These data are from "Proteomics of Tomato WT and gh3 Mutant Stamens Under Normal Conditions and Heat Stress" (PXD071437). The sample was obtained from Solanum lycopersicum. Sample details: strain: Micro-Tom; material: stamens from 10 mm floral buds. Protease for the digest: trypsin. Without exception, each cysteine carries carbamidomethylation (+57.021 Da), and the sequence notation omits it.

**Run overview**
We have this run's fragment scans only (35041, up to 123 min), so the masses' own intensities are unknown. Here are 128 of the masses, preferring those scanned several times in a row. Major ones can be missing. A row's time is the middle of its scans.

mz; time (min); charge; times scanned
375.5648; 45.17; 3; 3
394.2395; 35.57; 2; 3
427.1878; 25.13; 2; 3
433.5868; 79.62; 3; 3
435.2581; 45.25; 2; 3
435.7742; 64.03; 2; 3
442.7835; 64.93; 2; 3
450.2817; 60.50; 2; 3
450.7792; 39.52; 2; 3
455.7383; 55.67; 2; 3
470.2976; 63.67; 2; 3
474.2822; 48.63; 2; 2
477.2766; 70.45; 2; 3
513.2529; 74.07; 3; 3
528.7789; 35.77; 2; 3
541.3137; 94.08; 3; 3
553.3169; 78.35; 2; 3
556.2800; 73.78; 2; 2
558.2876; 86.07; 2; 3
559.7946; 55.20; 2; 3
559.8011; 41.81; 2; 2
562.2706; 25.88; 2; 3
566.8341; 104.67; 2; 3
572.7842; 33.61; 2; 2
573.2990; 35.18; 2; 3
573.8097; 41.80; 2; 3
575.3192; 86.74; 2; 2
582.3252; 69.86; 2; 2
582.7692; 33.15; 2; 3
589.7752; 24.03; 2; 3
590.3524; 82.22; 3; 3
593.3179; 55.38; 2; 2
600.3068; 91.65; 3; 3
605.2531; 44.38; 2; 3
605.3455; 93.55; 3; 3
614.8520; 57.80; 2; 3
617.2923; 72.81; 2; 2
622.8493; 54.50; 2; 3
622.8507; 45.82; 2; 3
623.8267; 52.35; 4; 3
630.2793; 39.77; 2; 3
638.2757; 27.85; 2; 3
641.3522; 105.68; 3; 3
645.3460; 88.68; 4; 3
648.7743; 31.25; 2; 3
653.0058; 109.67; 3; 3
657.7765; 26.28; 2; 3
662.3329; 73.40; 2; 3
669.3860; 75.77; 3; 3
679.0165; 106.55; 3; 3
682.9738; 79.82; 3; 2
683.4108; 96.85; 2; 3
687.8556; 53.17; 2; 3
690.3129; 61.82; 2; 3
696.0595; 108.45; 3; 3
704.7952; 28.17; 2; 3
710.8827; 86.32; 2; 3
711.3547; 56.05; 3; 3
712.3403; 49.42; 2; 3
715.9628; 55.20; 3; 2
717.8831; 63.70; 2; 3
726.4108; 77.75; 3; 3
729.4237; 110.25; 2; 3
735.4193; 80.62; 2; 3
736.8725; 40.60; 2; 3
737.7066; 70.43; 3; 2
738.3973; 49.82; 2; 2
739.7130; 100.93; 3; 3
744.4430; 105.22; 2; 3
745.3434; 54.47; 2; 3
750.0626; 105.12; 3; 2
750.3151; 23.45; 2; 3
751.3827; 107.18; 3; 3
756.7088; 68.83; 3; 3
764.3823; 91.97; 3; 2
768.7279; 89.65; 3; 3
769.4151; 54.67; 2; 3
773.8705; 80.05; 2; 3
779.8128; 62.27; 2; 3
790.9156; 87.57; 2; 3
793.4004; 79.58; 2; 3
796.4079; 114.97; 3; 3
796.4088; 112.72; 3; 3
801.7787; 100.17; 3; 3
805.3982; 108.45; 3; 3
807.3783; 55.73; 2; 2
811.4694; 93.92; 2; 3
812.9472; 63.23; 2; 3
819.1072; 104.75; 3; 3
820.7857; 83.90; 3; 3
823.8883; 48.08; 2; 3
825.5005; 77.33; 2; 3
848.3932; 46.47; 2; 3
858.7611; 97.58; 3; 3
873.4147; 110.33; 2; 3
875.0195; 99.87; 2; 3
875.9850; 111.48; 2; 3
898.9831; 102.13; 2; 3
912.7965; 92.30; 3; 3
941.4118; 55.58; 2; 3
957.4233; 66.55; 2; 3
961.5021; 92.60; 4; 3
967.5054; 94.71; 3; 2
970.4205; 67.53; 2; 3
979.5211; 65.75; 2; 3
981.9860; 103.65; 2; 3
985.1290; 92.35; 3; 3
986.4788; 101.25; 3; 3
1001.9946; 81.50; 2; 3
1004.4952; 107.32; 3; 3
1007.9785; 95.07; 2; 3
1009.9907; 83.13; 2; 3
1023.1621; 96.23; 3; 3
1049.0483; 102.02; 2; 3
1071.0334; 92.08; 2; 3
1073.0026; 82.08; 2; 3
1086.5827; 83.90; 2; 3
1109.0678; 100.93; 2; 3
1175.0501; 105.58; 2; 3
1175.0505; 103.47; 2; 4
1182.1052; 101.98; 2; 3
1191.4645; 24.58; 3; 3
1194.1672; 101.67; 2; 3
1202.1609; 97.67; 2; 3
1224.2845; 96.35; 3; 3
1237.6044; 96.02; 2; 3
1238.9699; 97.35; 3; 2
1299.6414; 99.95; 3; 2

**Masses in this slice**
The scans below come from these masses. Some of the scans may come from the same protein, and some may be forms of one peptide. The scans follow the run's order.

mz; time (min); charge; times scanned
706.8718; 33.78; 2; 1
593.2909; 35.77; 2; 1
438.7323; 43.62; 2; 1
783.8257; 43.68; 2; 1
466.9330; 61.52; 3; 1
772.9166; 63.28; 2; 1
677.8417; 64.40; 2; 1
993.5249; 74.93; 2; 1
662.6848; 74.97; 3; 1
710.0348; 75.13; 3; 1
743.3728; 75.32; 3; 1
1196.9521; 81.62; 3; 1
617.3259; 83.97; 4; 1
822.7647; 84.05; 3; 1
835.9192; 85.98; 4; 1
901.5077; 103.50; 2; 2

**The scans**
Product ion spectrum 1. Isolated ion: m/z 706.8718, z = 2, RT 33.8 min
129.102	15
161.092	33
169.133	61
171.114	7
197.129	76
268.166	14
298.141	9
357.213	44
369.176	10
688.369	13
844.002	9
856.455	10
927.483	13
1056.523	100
Peptide: VKANTSSPAAEPVAA (very likely)
Assigned peaks:
161.092 y2
169.133 int PV-CO
171.114 int VA
197.129 int PV
268.166 int PVA
298.141 int AEP
357.213 y4
369.176 int PAAE
688.369 b7
856.455 b9
927.483 b10
1056.523 b11

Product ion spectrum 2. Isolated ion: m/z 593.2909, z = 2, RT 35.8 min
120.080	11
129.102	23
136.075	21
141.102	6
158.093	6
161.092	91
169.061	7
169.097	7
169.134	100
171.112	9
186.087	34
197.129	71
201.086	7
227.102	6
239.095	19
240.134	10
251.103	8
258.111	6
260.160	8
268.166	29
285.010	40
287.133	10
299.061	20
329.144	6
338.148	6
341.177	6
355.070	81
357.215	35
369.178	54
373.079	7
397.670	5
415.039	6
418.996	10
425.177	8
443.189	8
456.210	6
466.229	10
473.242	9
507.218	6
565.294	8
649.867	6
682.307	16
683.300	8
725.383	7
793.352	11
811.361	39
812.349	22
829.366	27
Relative to scan 1, this peptide measures about 227.16 Da lighter. Shared peaks include that scan's y2 and y4. Moved by the same mass: scan 1's b11 to 829.366 (b9 here).
Peptide: ANTSSPAAEPVAA (near certain)
Assigned peaks:
158.093 a2
161.092 y2
169.061 b2-NH3
186.087 b2
240.134 int PAA
260.160 y3
268.166 int PVA
287.133 b3
357.215 y4
369.178 int PAAE
443.189 b5-H2O
466.229 int PAAEP
565.294 int PAAEPV
683.300 b8-NH3
725.383 y8
811.361 b9-H2O
812.349 b9-NH3
829.366 b9

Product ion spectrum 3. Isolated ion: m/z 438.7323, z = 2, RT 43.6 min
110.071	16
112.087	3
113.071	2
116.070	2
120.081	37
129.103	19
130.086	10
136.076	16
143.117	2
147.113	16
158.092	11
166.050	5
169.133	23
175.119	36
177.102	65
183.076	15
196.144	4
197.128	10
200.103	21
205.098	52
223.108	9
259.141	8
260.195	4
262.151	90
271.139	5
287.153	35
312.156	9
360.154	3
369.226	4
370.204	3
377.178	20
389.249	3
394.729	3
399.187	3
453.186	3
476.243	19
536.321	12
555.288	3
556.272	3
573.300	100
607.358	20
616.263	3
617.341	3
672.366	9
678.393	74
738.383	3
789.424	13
Peptide: GFVPVDSR (near certain)
Assigned peaks:
112.087 R-NH3 immonium
120.081 F immonium
158.092 y1-NH3
169.133 int VP-CO
175.119 y1
177.102 a2
197.128 int VP
205.098 b2
262.151 y2
287.153 y5(2+)
312.156 int PVD
360.154 y3-NH3
377.178 y3
399.187 int PVDS
476.243 y4
555.288 y5-H2O
556.272 y5-NH3
573.300 y5
672.366 y6

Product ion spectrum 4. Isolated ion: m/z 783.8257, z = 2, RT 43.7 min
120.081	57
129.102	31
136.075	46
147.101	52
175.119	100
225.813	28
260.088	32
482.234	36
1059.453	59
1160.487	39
Peptide: DGSFTGNQDYSYGR (very likely)
Assigned peaks:
120.081 F immonium
136.075 Y immonium
175.119 y1
260.088 b3
482.234 y4
1059.453 y9
1160.487 y10

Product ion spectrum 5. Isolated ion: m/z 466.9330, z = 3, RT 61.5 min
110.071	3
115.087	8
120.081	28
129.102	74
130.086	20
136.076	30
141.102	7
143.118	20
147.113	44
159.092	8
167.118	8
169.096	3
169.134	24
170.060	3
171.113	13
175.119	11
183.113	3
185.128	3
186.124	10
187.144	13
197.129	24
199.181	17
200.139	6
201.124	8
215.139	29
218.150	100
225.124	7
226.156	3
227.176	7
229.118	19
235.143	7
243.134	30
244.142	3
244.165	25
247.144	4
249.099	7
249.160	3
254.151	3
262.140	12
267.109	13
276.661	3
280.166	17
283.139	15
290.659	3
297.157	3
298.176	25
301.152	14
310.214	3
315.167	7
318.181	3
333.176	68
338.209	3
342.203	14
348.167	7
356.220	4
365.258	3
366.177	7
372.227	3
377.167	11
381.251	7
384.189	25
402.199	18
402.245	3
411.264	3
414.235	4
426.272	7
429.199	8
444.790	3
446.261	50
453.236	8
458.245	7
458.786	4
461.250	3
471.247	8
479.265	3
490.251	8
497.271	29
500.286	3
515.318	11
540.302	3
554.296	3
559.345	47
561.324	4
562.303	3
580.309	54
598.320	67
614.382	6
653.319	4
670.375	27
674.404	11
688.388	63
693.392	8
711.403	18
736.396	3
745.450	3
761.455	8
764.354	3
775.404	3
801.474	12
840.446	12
Peptide: DGKPVTIELIDAK (near certain)
Assigned peaks:
129.102 y1-H2O
130.086 y1-NH3
147.113 y1
169.134 int PV-CO
186.124 int GK
187.144 int TI-CO
197.129 int PV
199.181 int LI-CO
200.139 y2-H2O
201.124 y2-NH3
215.139 int TI
218.150 y2
225.124 int IE-H2O
226.156 int KP
227.176 int LI
229.118 int ID
243.134 int IE
280.166 int PVT-H2O
283.139 b3-H2O
290.659 b6-H2O(2+)
298.176 int PVT
301.152 b3
315.167 y3-H2O
333.176 y3
338.209 int IEL-H2O
342.203 int LID
356.220 int IEL
411.264 int PVTI
426.272 int KPVT
446.261 y4
471.247 int ELID
479.265 b5-H2O
497.271 b5
540.302 int PVTIE
559.345 y5
580.309 b6-H2O
598.320 b6
670.375 y6-H2O
688.388 y6
693.392 b7-H2O
711.403 b7
801.474 y7
840.446 b8

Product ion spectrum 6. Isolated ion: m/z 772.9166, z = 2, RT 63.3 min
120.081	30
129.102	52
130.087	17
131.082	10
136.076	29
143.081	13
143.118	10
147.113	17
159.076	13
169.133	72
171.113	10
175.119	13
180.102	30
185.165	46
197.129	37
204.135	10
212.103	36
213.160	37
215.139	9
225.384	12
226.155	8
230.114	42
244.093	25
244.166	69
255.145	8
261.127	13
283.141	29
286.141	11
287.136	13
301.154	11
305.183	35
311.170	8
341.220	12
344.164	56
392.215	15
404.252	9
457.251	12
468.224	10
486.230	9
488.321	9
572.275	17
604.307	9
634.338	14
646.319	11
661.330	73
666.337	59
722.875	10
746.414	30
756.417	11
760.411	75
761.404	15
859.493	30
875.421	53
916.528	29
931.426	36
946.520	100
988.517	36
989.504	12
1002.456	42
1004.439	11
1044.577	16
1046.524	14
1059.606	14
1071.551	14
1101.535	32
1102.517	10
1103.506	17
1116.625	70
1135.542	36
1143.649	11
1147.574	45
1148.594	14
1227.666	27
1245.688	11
Peptide: AASAQGISVVEQVTGK (near certain)
Assigned peaks:
129.102 y1-H2O
130.087 y1-NH3
143.081 b2
147.113 y1
204.135 y2
212.103 b3-H2O
230.114 b3
283.141 b4-H2O
287.136 int SAQ
301.154 b4
305.183 y3
404.252 y4
468.224 b6-H2O
486.230 b6
859.493 y8
946.520 y9
1059.606 y10
1116.625 y11
1227.666 y12-NH3

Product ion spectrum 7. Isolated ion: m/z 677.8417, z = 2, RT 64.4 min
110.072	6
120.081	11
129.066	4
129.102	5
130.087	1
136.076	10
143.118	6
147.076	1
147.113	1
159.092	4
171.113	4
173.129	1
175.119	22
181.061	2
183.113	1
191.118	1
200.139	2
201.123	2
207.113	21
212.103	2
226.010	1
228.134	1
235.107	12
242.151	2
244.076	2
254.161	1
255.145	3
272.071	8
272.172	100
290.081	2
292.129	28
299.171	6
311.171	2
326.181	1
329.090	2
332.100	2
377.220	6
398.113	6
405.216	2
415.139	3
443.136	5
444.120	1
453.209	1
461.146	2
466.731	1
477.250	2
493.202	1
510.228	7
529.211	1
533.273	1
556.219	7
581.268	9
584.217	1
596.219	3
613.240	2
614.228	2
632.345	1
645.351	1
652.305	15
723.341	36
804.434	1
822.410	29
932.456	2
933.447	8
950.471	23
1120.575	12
Peptide: SFGLQVAAAGYDR (near certain)
Assigned peaks:
120.081 F immonium
129.066 int AG
136.076 Y immonium
143.118 int GL-CO
171.113 int GL
175.119 y1
200.139 int QV-CO
207.113 a2
228.134 int QV
235.107 b2
242.151 int LQ
292.129 b3
299.171 int GLQ
377.220 a4
405.216 b4
453.209 y3
466.731 y9-H2O(2+)
493.202 y4-NH3
510.228 y4
533.273 b5
581.268 y5
632.345 b6
652.305 y6
723.341 y7
822.410 y8
932.456 y9-H2O
933.447 y9-NH3
950.471 y9
1120.575 y11

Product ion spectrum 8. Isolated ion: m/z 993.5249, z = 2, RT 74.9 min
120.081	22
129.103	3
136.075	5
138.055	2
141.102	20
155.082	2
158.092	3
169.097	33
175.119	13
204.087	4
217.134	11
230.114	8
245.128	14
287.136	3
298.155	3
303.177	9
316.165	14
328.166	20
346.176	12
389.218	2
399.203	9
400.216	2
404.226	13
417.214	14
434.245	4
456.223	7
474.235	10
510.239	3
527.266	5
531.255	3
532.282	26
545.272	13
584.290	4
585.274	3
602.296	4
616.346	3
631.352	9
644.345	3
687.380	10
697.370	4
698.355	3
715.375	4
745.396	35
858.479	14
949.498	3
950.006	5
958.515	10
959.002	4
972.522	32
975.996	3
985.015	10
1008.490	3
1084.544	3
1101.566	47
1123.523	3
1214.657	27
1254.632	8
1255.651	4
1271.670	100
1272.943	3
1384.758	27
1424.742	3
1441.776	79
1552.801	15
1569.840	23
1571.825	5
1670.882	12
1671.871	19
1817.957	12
Peptide: APFTQGLGLENINVQTQR (near certain)
Assigned peaks:
120.081 F immonium
141.102 a2
158.092 y1-NH3
169.097 b2
175.119 y1
217.134 int PF-CO
230.114 int TQ
245.128 int PF
287.136 int TQG
298.155 b3-H2O
303.177 y2
316.165 b3
328.166 int PFT-H2O
346.176 int PFT
389.218 a4
399.203 b4-H2O
400.216 int TQGL
404.226 y3
417.214 b4
474.235 int PFTQ
527.266 b5-H2O
531.255 int PFTQG
532.282 y4
545.272 b5
602.296 b6
631.352 y5
644.345 int PFTQGL
687.380 a7
697.370 b7-H2O
698.355 b7-NH3
715.375 b7
745.396 y6
858.479 y7
949.498 y17-NH3(2+)
950.006 y17-NH3(2+) iso1
972.522 y8
985.015 p-NH3(2+)
1084.544 y9-NH3
1101.566 y9
1214.657 y10
1271.670 y11
1384.758 y12
1424.742 y13-NH3
1441.776 y13
1552.801 y14-NH3
1569.840 y14
1670.882 y15
1817.957 y16

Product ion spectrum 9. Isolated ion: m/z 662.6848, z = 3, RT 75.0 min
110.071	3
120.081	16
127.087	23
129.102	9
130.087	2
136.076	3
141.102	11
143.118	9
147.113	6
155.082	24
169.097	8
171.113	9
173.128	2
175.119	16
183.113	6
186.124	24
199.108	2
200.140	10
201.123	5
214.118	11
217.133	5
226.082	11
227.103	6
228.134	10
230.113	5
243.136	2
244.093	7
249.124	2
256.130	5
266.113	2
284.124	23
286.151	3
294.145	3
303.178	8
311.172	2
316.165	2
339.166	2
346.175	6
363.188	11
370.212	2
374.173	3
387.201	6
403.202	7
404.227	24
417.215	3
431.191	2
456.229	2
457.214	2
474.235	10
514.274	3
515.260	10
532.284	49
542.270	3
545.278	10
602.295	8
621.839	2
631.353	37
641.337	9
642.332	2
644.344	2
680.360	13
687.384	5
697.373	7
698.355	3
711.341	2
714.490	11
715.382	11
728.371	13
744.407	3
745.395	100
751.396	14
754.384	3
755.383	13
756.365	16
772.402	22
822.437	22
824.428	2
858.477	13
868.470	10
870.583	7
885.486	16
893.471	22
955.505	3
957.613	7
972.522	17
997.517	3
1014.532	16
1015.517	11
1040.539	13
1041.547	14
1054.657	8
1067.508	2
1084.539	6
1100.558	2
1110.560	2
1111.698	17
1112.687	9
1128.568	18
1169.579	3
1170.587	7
Same neutral mass as scan 8, in a different charge state and at about the same time. Shared peaks include that scan's y1, y2, y3, y4, y5, y6, y7 and y8.
Peptide: APFTQGLGLENINVQTQR (near certain)
Assigned peaks:
120.081 F immonium
141.102 a2
143.118 int GL-CO
169.097 b2
171.113 int GL
175.119 y1
186.124 int NV-CO
200.140 int NI-CO
214.118 int NV
226.082 int EN-H2O
228.134 int NI
230.113 int TQ
243.136 int LE
244.093 int EN
249.124 int FT
286.151 y2-NH3
303.178 y2
316.165 b3
346.175 int PFT
387.201 y3-NH3
404.227 y3
417.215 b4
474.235 int PFTQ
514.274 y4-H2O
515.260 y4-NH3
532.284 y4
545.278 b5
602.295 b6
631.353 y5
644.344 int PFTQGL
687.384 a7
697.373 b7-H2O
698.355 b7-NH3
715.382 b7
728.371 y6-NH3
744.407 a8
745.395 y6
754.384 b8-H2O
755.383 b8-NH3
772.402 b8
858.477 y7
868.470 b9-NH3
885.486 b9
955.505 y8-NH3
972.522 y8
1014.532 b10
1084.539 y9-NH3
1110.560 b11-H2O
1128.568 b11
Likely also present: GPEFAAAFGISEK/2 at m/z 662.33, with y1 147.113, b2 155.082, b3 284.124, y3 363.188, b4 431.191, y6 680.360, y7 751.396, y8 822.437, y9 893.471, y10 1040.539, y11 1169.579

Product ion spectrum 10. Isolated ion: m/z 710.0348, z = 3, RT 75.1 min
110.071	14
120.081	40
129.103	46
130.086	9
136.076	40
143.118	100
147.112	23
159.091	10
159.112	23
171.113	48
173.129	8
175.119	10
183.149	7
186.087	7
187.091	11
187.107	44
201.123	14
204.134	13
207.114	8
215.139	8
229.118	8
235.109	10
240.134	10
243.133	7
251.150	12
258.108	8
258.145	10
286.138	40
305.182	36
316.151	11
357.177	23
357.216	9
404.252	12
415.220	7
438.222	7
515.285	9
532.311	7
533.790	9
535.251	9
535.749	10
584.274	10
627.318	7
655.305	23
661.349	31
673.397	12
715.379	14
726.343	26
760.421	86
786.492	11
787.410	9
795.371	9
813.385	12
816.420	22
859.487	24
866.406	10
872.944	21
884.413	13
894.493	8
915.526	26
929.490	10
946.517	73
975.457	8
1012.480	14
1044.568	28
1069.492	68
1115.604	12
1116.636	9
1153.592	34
Relative to scan 6, this peptide measures about 583.26 Da heavier. Shared peaks include scan 6's y1, y2, y3, y4, y8, y9 and y11. Moved by the same mass: that scan's b2 to 726.343 (b7 here), b3 to 813.385 (b8 here), b4 to 884.413 (b9 here), b6 to 1069.492 (b11 here).
Peptide: MMLAHAASAQGISVVEQVTGK (near certain)
Assigned peaks:
110.071 H immonium
129.103 y1-H2O
130.086 y1-NH3
143.118 int GI-CO
147.112 y1
171.113 int GI
173.129 int IS-CO
186.087 int QG
187.107 y2-NH3
201.123 int IS
204.134 y2
229.118 int VE
258.108 int EQ
258.145 y5-NH3(2+)
305.182 y3
357.177 int VEQ
357.216 int GISV
404.252 y4
415.220 int SVVE
515.285 y5-NH3
532.311 y5
535.251 b11(2+)
535.749 b11(2+) iso1
584.274 b5
655.305 b6
661.349 y6
726.343 b7
760.421 y7
795.371 b8-H2O
813.385 b8
859.487 y8
866.406 b9-H2O
884.413 b9
929.490 y9-NH3
946.517 y9
1012.480 b10
1069.492 b11
1116.636 y11

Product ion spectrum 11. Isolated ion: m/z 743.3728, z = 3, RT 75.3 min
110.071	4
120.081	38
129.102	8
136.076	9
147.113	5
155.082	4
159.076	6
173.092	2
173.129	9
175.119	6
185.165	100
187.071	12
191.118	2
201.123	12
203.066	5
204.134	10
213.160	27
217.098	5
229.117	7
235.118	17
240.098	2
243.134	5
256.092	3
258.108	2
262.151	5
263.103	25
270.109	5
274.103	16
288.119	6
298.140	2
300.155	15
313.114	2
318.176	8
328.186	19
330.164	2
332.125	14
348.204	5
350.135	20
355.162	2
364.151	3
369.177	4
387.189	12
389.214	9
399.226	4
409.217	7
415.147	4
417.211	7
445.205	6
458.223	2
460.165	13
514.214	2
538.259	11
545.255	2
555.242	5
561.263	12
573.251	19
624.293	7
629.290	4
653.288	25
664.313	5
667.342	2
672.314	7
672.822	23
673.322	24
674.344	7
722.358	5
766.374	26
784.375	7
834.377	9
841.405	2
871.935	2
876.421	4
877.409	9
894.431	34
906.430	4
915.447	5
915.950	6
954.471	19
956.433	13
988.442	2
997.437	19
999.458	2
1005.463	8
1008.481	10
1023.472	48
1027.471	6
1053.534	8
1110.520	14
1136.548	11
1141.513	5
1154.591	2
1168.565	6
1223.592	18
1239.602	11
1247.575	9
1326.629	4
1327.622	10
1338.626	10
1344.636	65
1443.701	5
Peptide: VIDASGELVPHLYCIGDANGK (near certain)
Assigned peaks:
110.071 H immonium
129.102 y1-H2O
136.076 Y immonium
147.113 y1
185.165 a2
204.134 y2
213.160 b2
256.092 int DAS-H2O
274.103 int DAS
300.155 int IDA
318.176 y3
328.186 b3
348.204 int PHL
387.189 int IDAS
389.214 y4
399.226 b4
561.263 y6
624.293 y11(2+)
664.313 y12-NH3(2+)
672.314 b7
672.822 y12(2+)
673.322 y12(2+) iso1
674.344 y7
722.358 y13(2+)
784.375 int PHLYCI
834.377 y8
871.935 y16(2+)
906.430 y17-H2O(2+)
915.447 y17(2+)
915.950 y17(2+) iso1
997.437 y9
999.458 y19-H2O(2+)
1008.481 y19(2+)
1110.520 y10
1247.575 y11
1326.629 y12-H2O
1327.622 y12-NH3
1344.636 y12
1443.701 y13
Likely also present: SDETVGMVESYLR/2 at m/z 743.35, with y1 175.119, b2 203.066, y5 667.342, y8 954.471, y9 1053.534, y10 1154.591

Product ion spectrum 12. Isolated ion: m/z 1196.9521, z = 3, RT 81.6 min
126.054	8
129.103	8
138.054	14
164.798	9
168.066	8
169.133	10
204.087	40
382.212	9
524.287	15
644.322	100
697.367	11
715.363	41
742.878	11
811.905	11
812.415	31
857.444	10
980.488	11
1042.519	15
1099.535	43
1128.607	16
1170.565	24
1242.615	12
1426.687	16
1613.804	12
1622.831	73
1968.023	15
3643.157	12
Peptide: unassigned

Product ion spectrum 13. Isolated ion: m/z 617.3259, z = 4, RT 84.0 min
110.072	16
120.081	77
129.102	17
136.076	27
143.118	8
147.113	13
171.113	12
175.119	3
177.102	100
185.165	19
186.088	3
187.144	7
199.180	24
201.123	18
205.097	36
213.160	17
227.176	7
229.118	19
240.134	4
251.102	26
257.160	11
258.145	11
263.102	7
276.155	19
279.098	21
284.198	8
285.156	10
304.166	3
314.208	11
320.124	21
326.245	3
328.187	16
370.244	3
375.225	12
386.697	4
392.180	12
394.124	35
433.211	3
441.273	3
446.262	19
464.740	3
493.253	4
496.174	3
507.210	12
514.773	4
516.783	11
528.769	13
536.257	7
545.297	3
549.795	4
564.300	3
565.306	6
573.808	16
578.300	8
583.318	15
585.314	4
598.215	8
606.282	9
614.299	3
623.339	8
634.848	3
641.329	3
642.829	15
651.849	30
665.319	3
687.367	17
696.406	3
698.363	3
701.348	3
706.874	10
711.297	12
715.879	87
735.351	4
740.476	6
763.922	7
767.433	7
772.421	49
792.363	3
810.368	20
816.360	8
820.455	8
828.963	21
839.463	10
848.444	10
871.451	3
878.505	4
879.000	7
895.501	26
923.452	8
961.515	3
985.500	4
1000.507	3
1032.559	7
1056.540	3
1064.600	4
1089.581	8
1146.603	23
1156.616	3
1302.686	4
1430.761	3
Peptide: GFDYDLVIIGAGVGGHGAALHAVEK (near certain)
Assigned peaks:
110.072 H immonium
120.081 F immonium
129.102 y1-H2O
136.076 Y immonium
143.118 int IG-CO
147.113 y1
171.113 int IG
177.102 a2
185.165 int LV-CO
186.088 int GAG
199.180 int II-CO
201.123 int DL-CO
205.097 b2
213.160 int LV
227.176 int II
229.118 int DL
251.102 int DY-CO
258.145 y2-H2O
263.102 int FD
276.155 y2
279.098 int DY
284.198 int IIG
285.156 int GAGV
320.124 b3
326.245 int LVI
328.187 int DLV
375.225 y3
392.180 int YDL
394.124 int DYD
441.273 int DLVI
446.262 y4
507.210 int DYDL
516.783 y10(2+)
545.297 y11(2+)
565.306 y5-H2O
573.808 y12(2+)
583.318 y5
598.215 b5
623.339 y13(2+)
651.849 y14(2+)
687.367 y15(2+)
696.406 y6
706.874 y16-H2O(2+)
711.297 b6
715.879 y16(2+)
772.421 y17(2+)
792.363 b7-H2O
810.368 b7
828.963 y18(2+)
878.505 y19(2+)
879.000 y19(2+) iso1
895.501 y9
923.452 b8
1032.559 y10
1089.581 y11
1146.603 y12
1302.686 y14
1430.761 y16

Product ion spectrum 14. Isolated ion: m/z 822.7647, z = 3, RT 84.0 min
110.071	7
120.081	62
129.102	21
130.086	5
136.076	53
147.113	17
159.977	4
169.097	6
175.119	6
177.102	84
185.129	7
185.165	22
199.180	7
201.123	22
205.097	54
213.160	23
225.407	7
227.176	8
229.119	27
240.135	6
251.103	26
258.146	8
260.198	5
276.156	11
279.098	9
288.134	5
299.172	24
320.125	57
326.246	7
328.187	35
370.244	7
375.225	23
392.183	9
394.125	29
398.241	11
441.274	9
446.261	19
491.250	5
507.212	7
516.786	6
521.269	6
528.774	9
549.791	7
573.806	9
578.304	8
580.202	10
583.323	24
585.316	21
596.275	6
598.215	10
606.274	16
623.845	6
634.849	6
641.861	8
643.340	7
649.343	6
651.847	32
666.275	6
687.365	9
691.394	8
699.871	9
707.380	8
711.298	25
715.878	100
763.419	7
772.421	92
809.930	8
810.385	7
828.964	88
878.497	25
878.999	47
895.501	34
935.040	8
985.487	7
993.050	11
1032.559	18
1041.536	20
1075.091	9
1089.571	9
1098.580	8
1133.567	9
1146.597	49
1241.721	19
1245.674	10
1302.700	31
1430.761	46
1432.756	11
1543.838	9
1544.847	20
The same neutral mass as scan 13, at another charge and at about the same time. The peaks in common include that scan's y14, y14(2+), y15(2+), y16, y16(2+), y17(2+), y18(2+) and y19(2+).
Peptide: GFDYDLVIIGAGVGGHGAALHAVEK (near certain)
Assigned peaks:
110.071 H immonium
120.081 F immonium
129.102 y1-H2O
130.086 y1-NH3
136.076 Y immonium
147.113 y1
177.102 a2
185.129 int AL
185.165 int LV-CO
199.180 int II-CO
201.123 int DL-CO
205.097 b2
213.160 int LV
227.176 int II
229.119 int DL
251.103 int DY-CO
258.146 y2-H2O
276.156 y2
279.098 int DY
299.172 int IGAG
320.125 b3
326.246 int LVI
328.187 int DLV
375.225 y3
392.183 int YDL
394.125 int DYD
441.274 int DLVI
446.261 y4
491.250 int YDLV
507.212 int DYDL
516.786 y10(2+)
573.806 y12(2+)
580.202 b5-H2O
583.323 y5
598.215 b5
643.340 y14-NH3(2+)
651.847 y14(2+)
687.365 y15(2+)
711.298 b6
715.878 y16(2+)
763.419 y17-H2O(2+)
772.421 y17(2+)
828.964 y18(2+)
878.497 y19(2+)
878.999 y19(2+) iso1
895.501 y9
935.040 y20(2+)
1032.559 y10
1089.571 y11
1146.597 y12
1245.674 y13
1302.700 y14
1430.761 y16
1543.838 y17

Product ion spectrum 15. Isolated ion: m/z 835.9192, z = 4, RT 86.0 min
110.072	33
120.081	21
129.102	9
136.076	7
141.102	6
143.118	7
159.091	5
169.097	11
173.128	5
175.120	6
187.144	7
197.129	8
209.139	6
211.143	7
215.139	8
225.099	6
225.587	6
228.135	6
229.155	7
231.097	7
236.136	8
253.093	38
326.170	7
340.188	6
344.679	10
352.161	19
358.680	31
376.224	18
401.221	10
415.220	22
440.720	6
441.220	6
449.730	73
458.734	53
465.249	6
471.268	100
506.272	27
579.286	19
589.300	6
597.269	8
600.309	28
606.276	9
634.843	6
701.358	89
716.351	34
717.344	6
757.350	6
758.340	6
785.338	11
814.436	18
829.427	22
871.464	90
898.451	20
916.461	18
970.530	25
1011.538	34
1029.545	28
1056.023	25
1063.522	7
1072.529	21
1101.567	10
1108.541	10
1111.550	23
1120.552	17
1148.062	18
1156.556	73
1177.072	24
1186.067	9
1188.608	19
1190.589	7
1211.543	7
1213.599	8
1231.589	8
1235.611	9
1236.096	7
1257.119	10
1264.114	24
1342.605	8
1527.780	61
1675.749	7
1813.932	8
Peptide: DHVLNHLSIPAACFTHPEISMVGLTEPQAR (near certain)
Assigned peaks:
110.072 H immonium
120.081 F immonium
141.102 int PA-CO
169.097 int PA
175.120 y1
187.144 int LT-CO
197.129 int LT-H2O
211.143 int IP
215.139 int LT
225.099 a2
228.135 int LN
231.097 int TE
236.136 y4(2+)
253.093 b2
340.188 int PEI
352.161 b3
358.680 b6(2+)
401.221 int MVGL
415.220 b7(2+)
449.730 b8-H2O(2+)
458.734 b8(2+)
465.249 b4
471.268 y4
506.272 b9-H2O(2+)
579.286 b5
589.300 y16(3+)
600.309 y5
634.843 b12(2+)
701.358 y6
716.351 b6
814.436 y7
829.427 b7
871.464 y8
898.451 b8-H2O
916.461 b8
970.530 y9
1011.538 b9-H2O
1029.545 b9
1063.522 y19-H2O(2+)
1072.529 y19(2+)
1101.567 y10
1111.550 b20-H2O(2+)
1120.552 b20(2+)
1148.062 y21-NH3(2+)
1156.556 y21(2+)
1177.072 b21-H2O(2+)
1186.067 b21(2+)
1188.608 y11
1235.611 b22(2+)
1264.114 b23(2+)
1527.780 y14

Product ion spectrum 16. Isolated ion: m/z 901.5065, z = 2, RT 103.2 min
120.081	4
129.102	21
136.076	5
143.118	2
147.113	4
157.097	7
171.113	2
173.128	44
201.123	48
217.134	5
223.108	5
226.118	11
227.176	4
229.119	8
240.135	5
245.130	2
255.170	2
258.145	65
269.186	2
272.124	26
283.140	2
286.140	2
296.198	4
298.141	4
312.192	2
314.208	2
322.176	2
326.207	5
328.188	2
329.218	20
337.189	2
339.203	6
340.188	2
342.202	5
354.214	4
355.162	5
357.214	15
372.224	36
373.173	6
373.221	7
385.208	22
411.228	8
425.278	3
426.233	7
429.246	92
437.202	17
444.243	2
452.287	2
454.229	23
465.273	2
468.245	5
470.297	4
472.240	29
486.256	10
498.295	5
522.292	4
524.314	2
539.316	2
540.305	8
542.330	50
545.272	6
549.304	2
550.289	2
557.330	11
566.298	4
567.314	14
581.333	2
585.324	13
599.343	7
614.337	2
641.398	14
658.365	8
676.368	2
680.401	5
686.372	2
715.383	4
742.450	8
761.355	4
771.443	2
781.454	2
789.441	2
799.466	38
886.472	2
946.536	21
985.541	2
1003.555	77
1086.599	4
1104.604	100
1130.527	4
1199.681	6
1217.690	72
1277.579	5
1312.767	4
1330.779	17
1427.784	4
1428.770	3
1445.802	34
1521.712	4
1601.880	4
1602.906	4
Peptide: SLGVDILTGFGTVLGPQK (near certain)
Assigned peaks:
120.081 F immonium
129.102 y1-H2O
143.118 int LG-CO
147.113 y1
157.097 int GV
171.113 int LG
173.128 a2
201.123 b2
226.118 int PQ
227.176 int IL
229.119 int DI
240.135 b3-H2O
258.145 b3
272.124 int GVD
283.140 int GPQ
296.198 int TVL-H2O
314.208 int TVL
328.188 int VDI
329.218 a4
339.203 b4-H2O
342.202 int DIL
354.214 y3-H2O
357.214 b4
372.224 y3
385.208 int LGVD
429.246 y4
444.243 a5
454.229 b5-H2O
472.240 b5
542.330 y5
557.330 a6
567.314 b6-H2O
585.324 b6
641.398 y6
680.401 b7-H2O
742.450 y7
946.536 y9
985.541 b10-H2O
1003.555 b10
1086.599 y11-H2O
1104.604 y11
1199.681 y12-H2O
1217.690 y12
1312.767 y13-H2O
1330.779 y13
1427.784 y14-H2O
1428.770 y14-NH3
1445.802 y14
1601.880 y16

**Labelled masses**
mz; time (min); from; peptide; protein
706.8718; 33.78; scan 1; VKANTSSPAAEPVAA; dihydrolipoyl dehydrogenase (A0A3Q7ENY7)
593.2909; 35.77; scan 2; ANTSSPAAEPVAA; dihydrolipoyl dehydrogenase (A0A3Q7ENY7)
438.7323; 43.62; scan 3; GFVPVDSR; dihydrolipoyl dehydrogenase (A0A3Q7ENY7)
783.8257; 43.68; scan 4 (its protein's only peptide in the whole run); DGSFTGNQDYSYGR; BAT2 N-terminal domain-containing protein (A0A3Q7FY86) (rests on one peptide)
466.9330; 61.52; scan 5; DGKPVTIELIDAK; dihydrolipoyl dehydrogenase (A0A3Q7ENY7)
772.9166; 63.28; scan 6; AASAQGISVVEQVTGK; dihydrolipoyl dehydrogenase (A0A3Q7ENY7)
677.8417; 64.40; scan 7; SFGLQVAAAGYDR; dihydrolipoyl dehydrogenase (A0A3Q7ENY7)
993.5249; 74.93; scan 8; APFTQGLGLENINVQTQR; dihydrolipoyl dehydrogenase (A0A3Q7ENY7)
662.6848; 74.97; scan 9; APFTQGLGLENINVQTQR; dihydrolipoyl dehydrogenase (A0A3Q7ENY7)
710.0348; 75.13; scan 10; MMLAHAASAQGISVVEQVTGK; dihydrolipoyl dehydrogenase (A0A3Q7ENY7)
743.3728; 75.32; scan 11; VIDASGELVPHLYCIGDANGK; dihydrolipoyl dehydrogenase (A0A3Q7ENY7)
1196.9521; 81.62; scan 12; unassigned; -
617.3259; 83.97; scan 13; GFDYDLVIIGAGVGGHGAALHAVEK; dihydrolipoyl dehydrogenase (A0A3Q7ENY7)
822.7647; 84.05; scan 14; GFDYDLVIIGAGVGGHGAALHAVEK; dihydrolipoyl dehydrogenase (A0A3Q7ENY7)
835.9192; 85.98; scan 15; DHVLNHLSIPAACFTHPEISMVGLTEPQAR; dihydrolipoyl dehydrogenase (A0A3Q7ENY7)
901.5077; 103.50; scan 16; SLGVDILTGFGTVLGPQK; dihydrolipoyl dehydrogenase (A0A3Q7ENY7)

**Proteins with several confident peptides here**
- Scans 1, 2, 3, 5, 6, 7, 8, 9, 10, 11, 13, 14, 15 and 16: 12 peptides of dihydrolipoyl dehydrogenase (A0A3Q7ENY7). These scans cover residues 86-110, 155-167, 191-208, 328-340, 360-385, 388-459 and 560-574 of its 574 residues.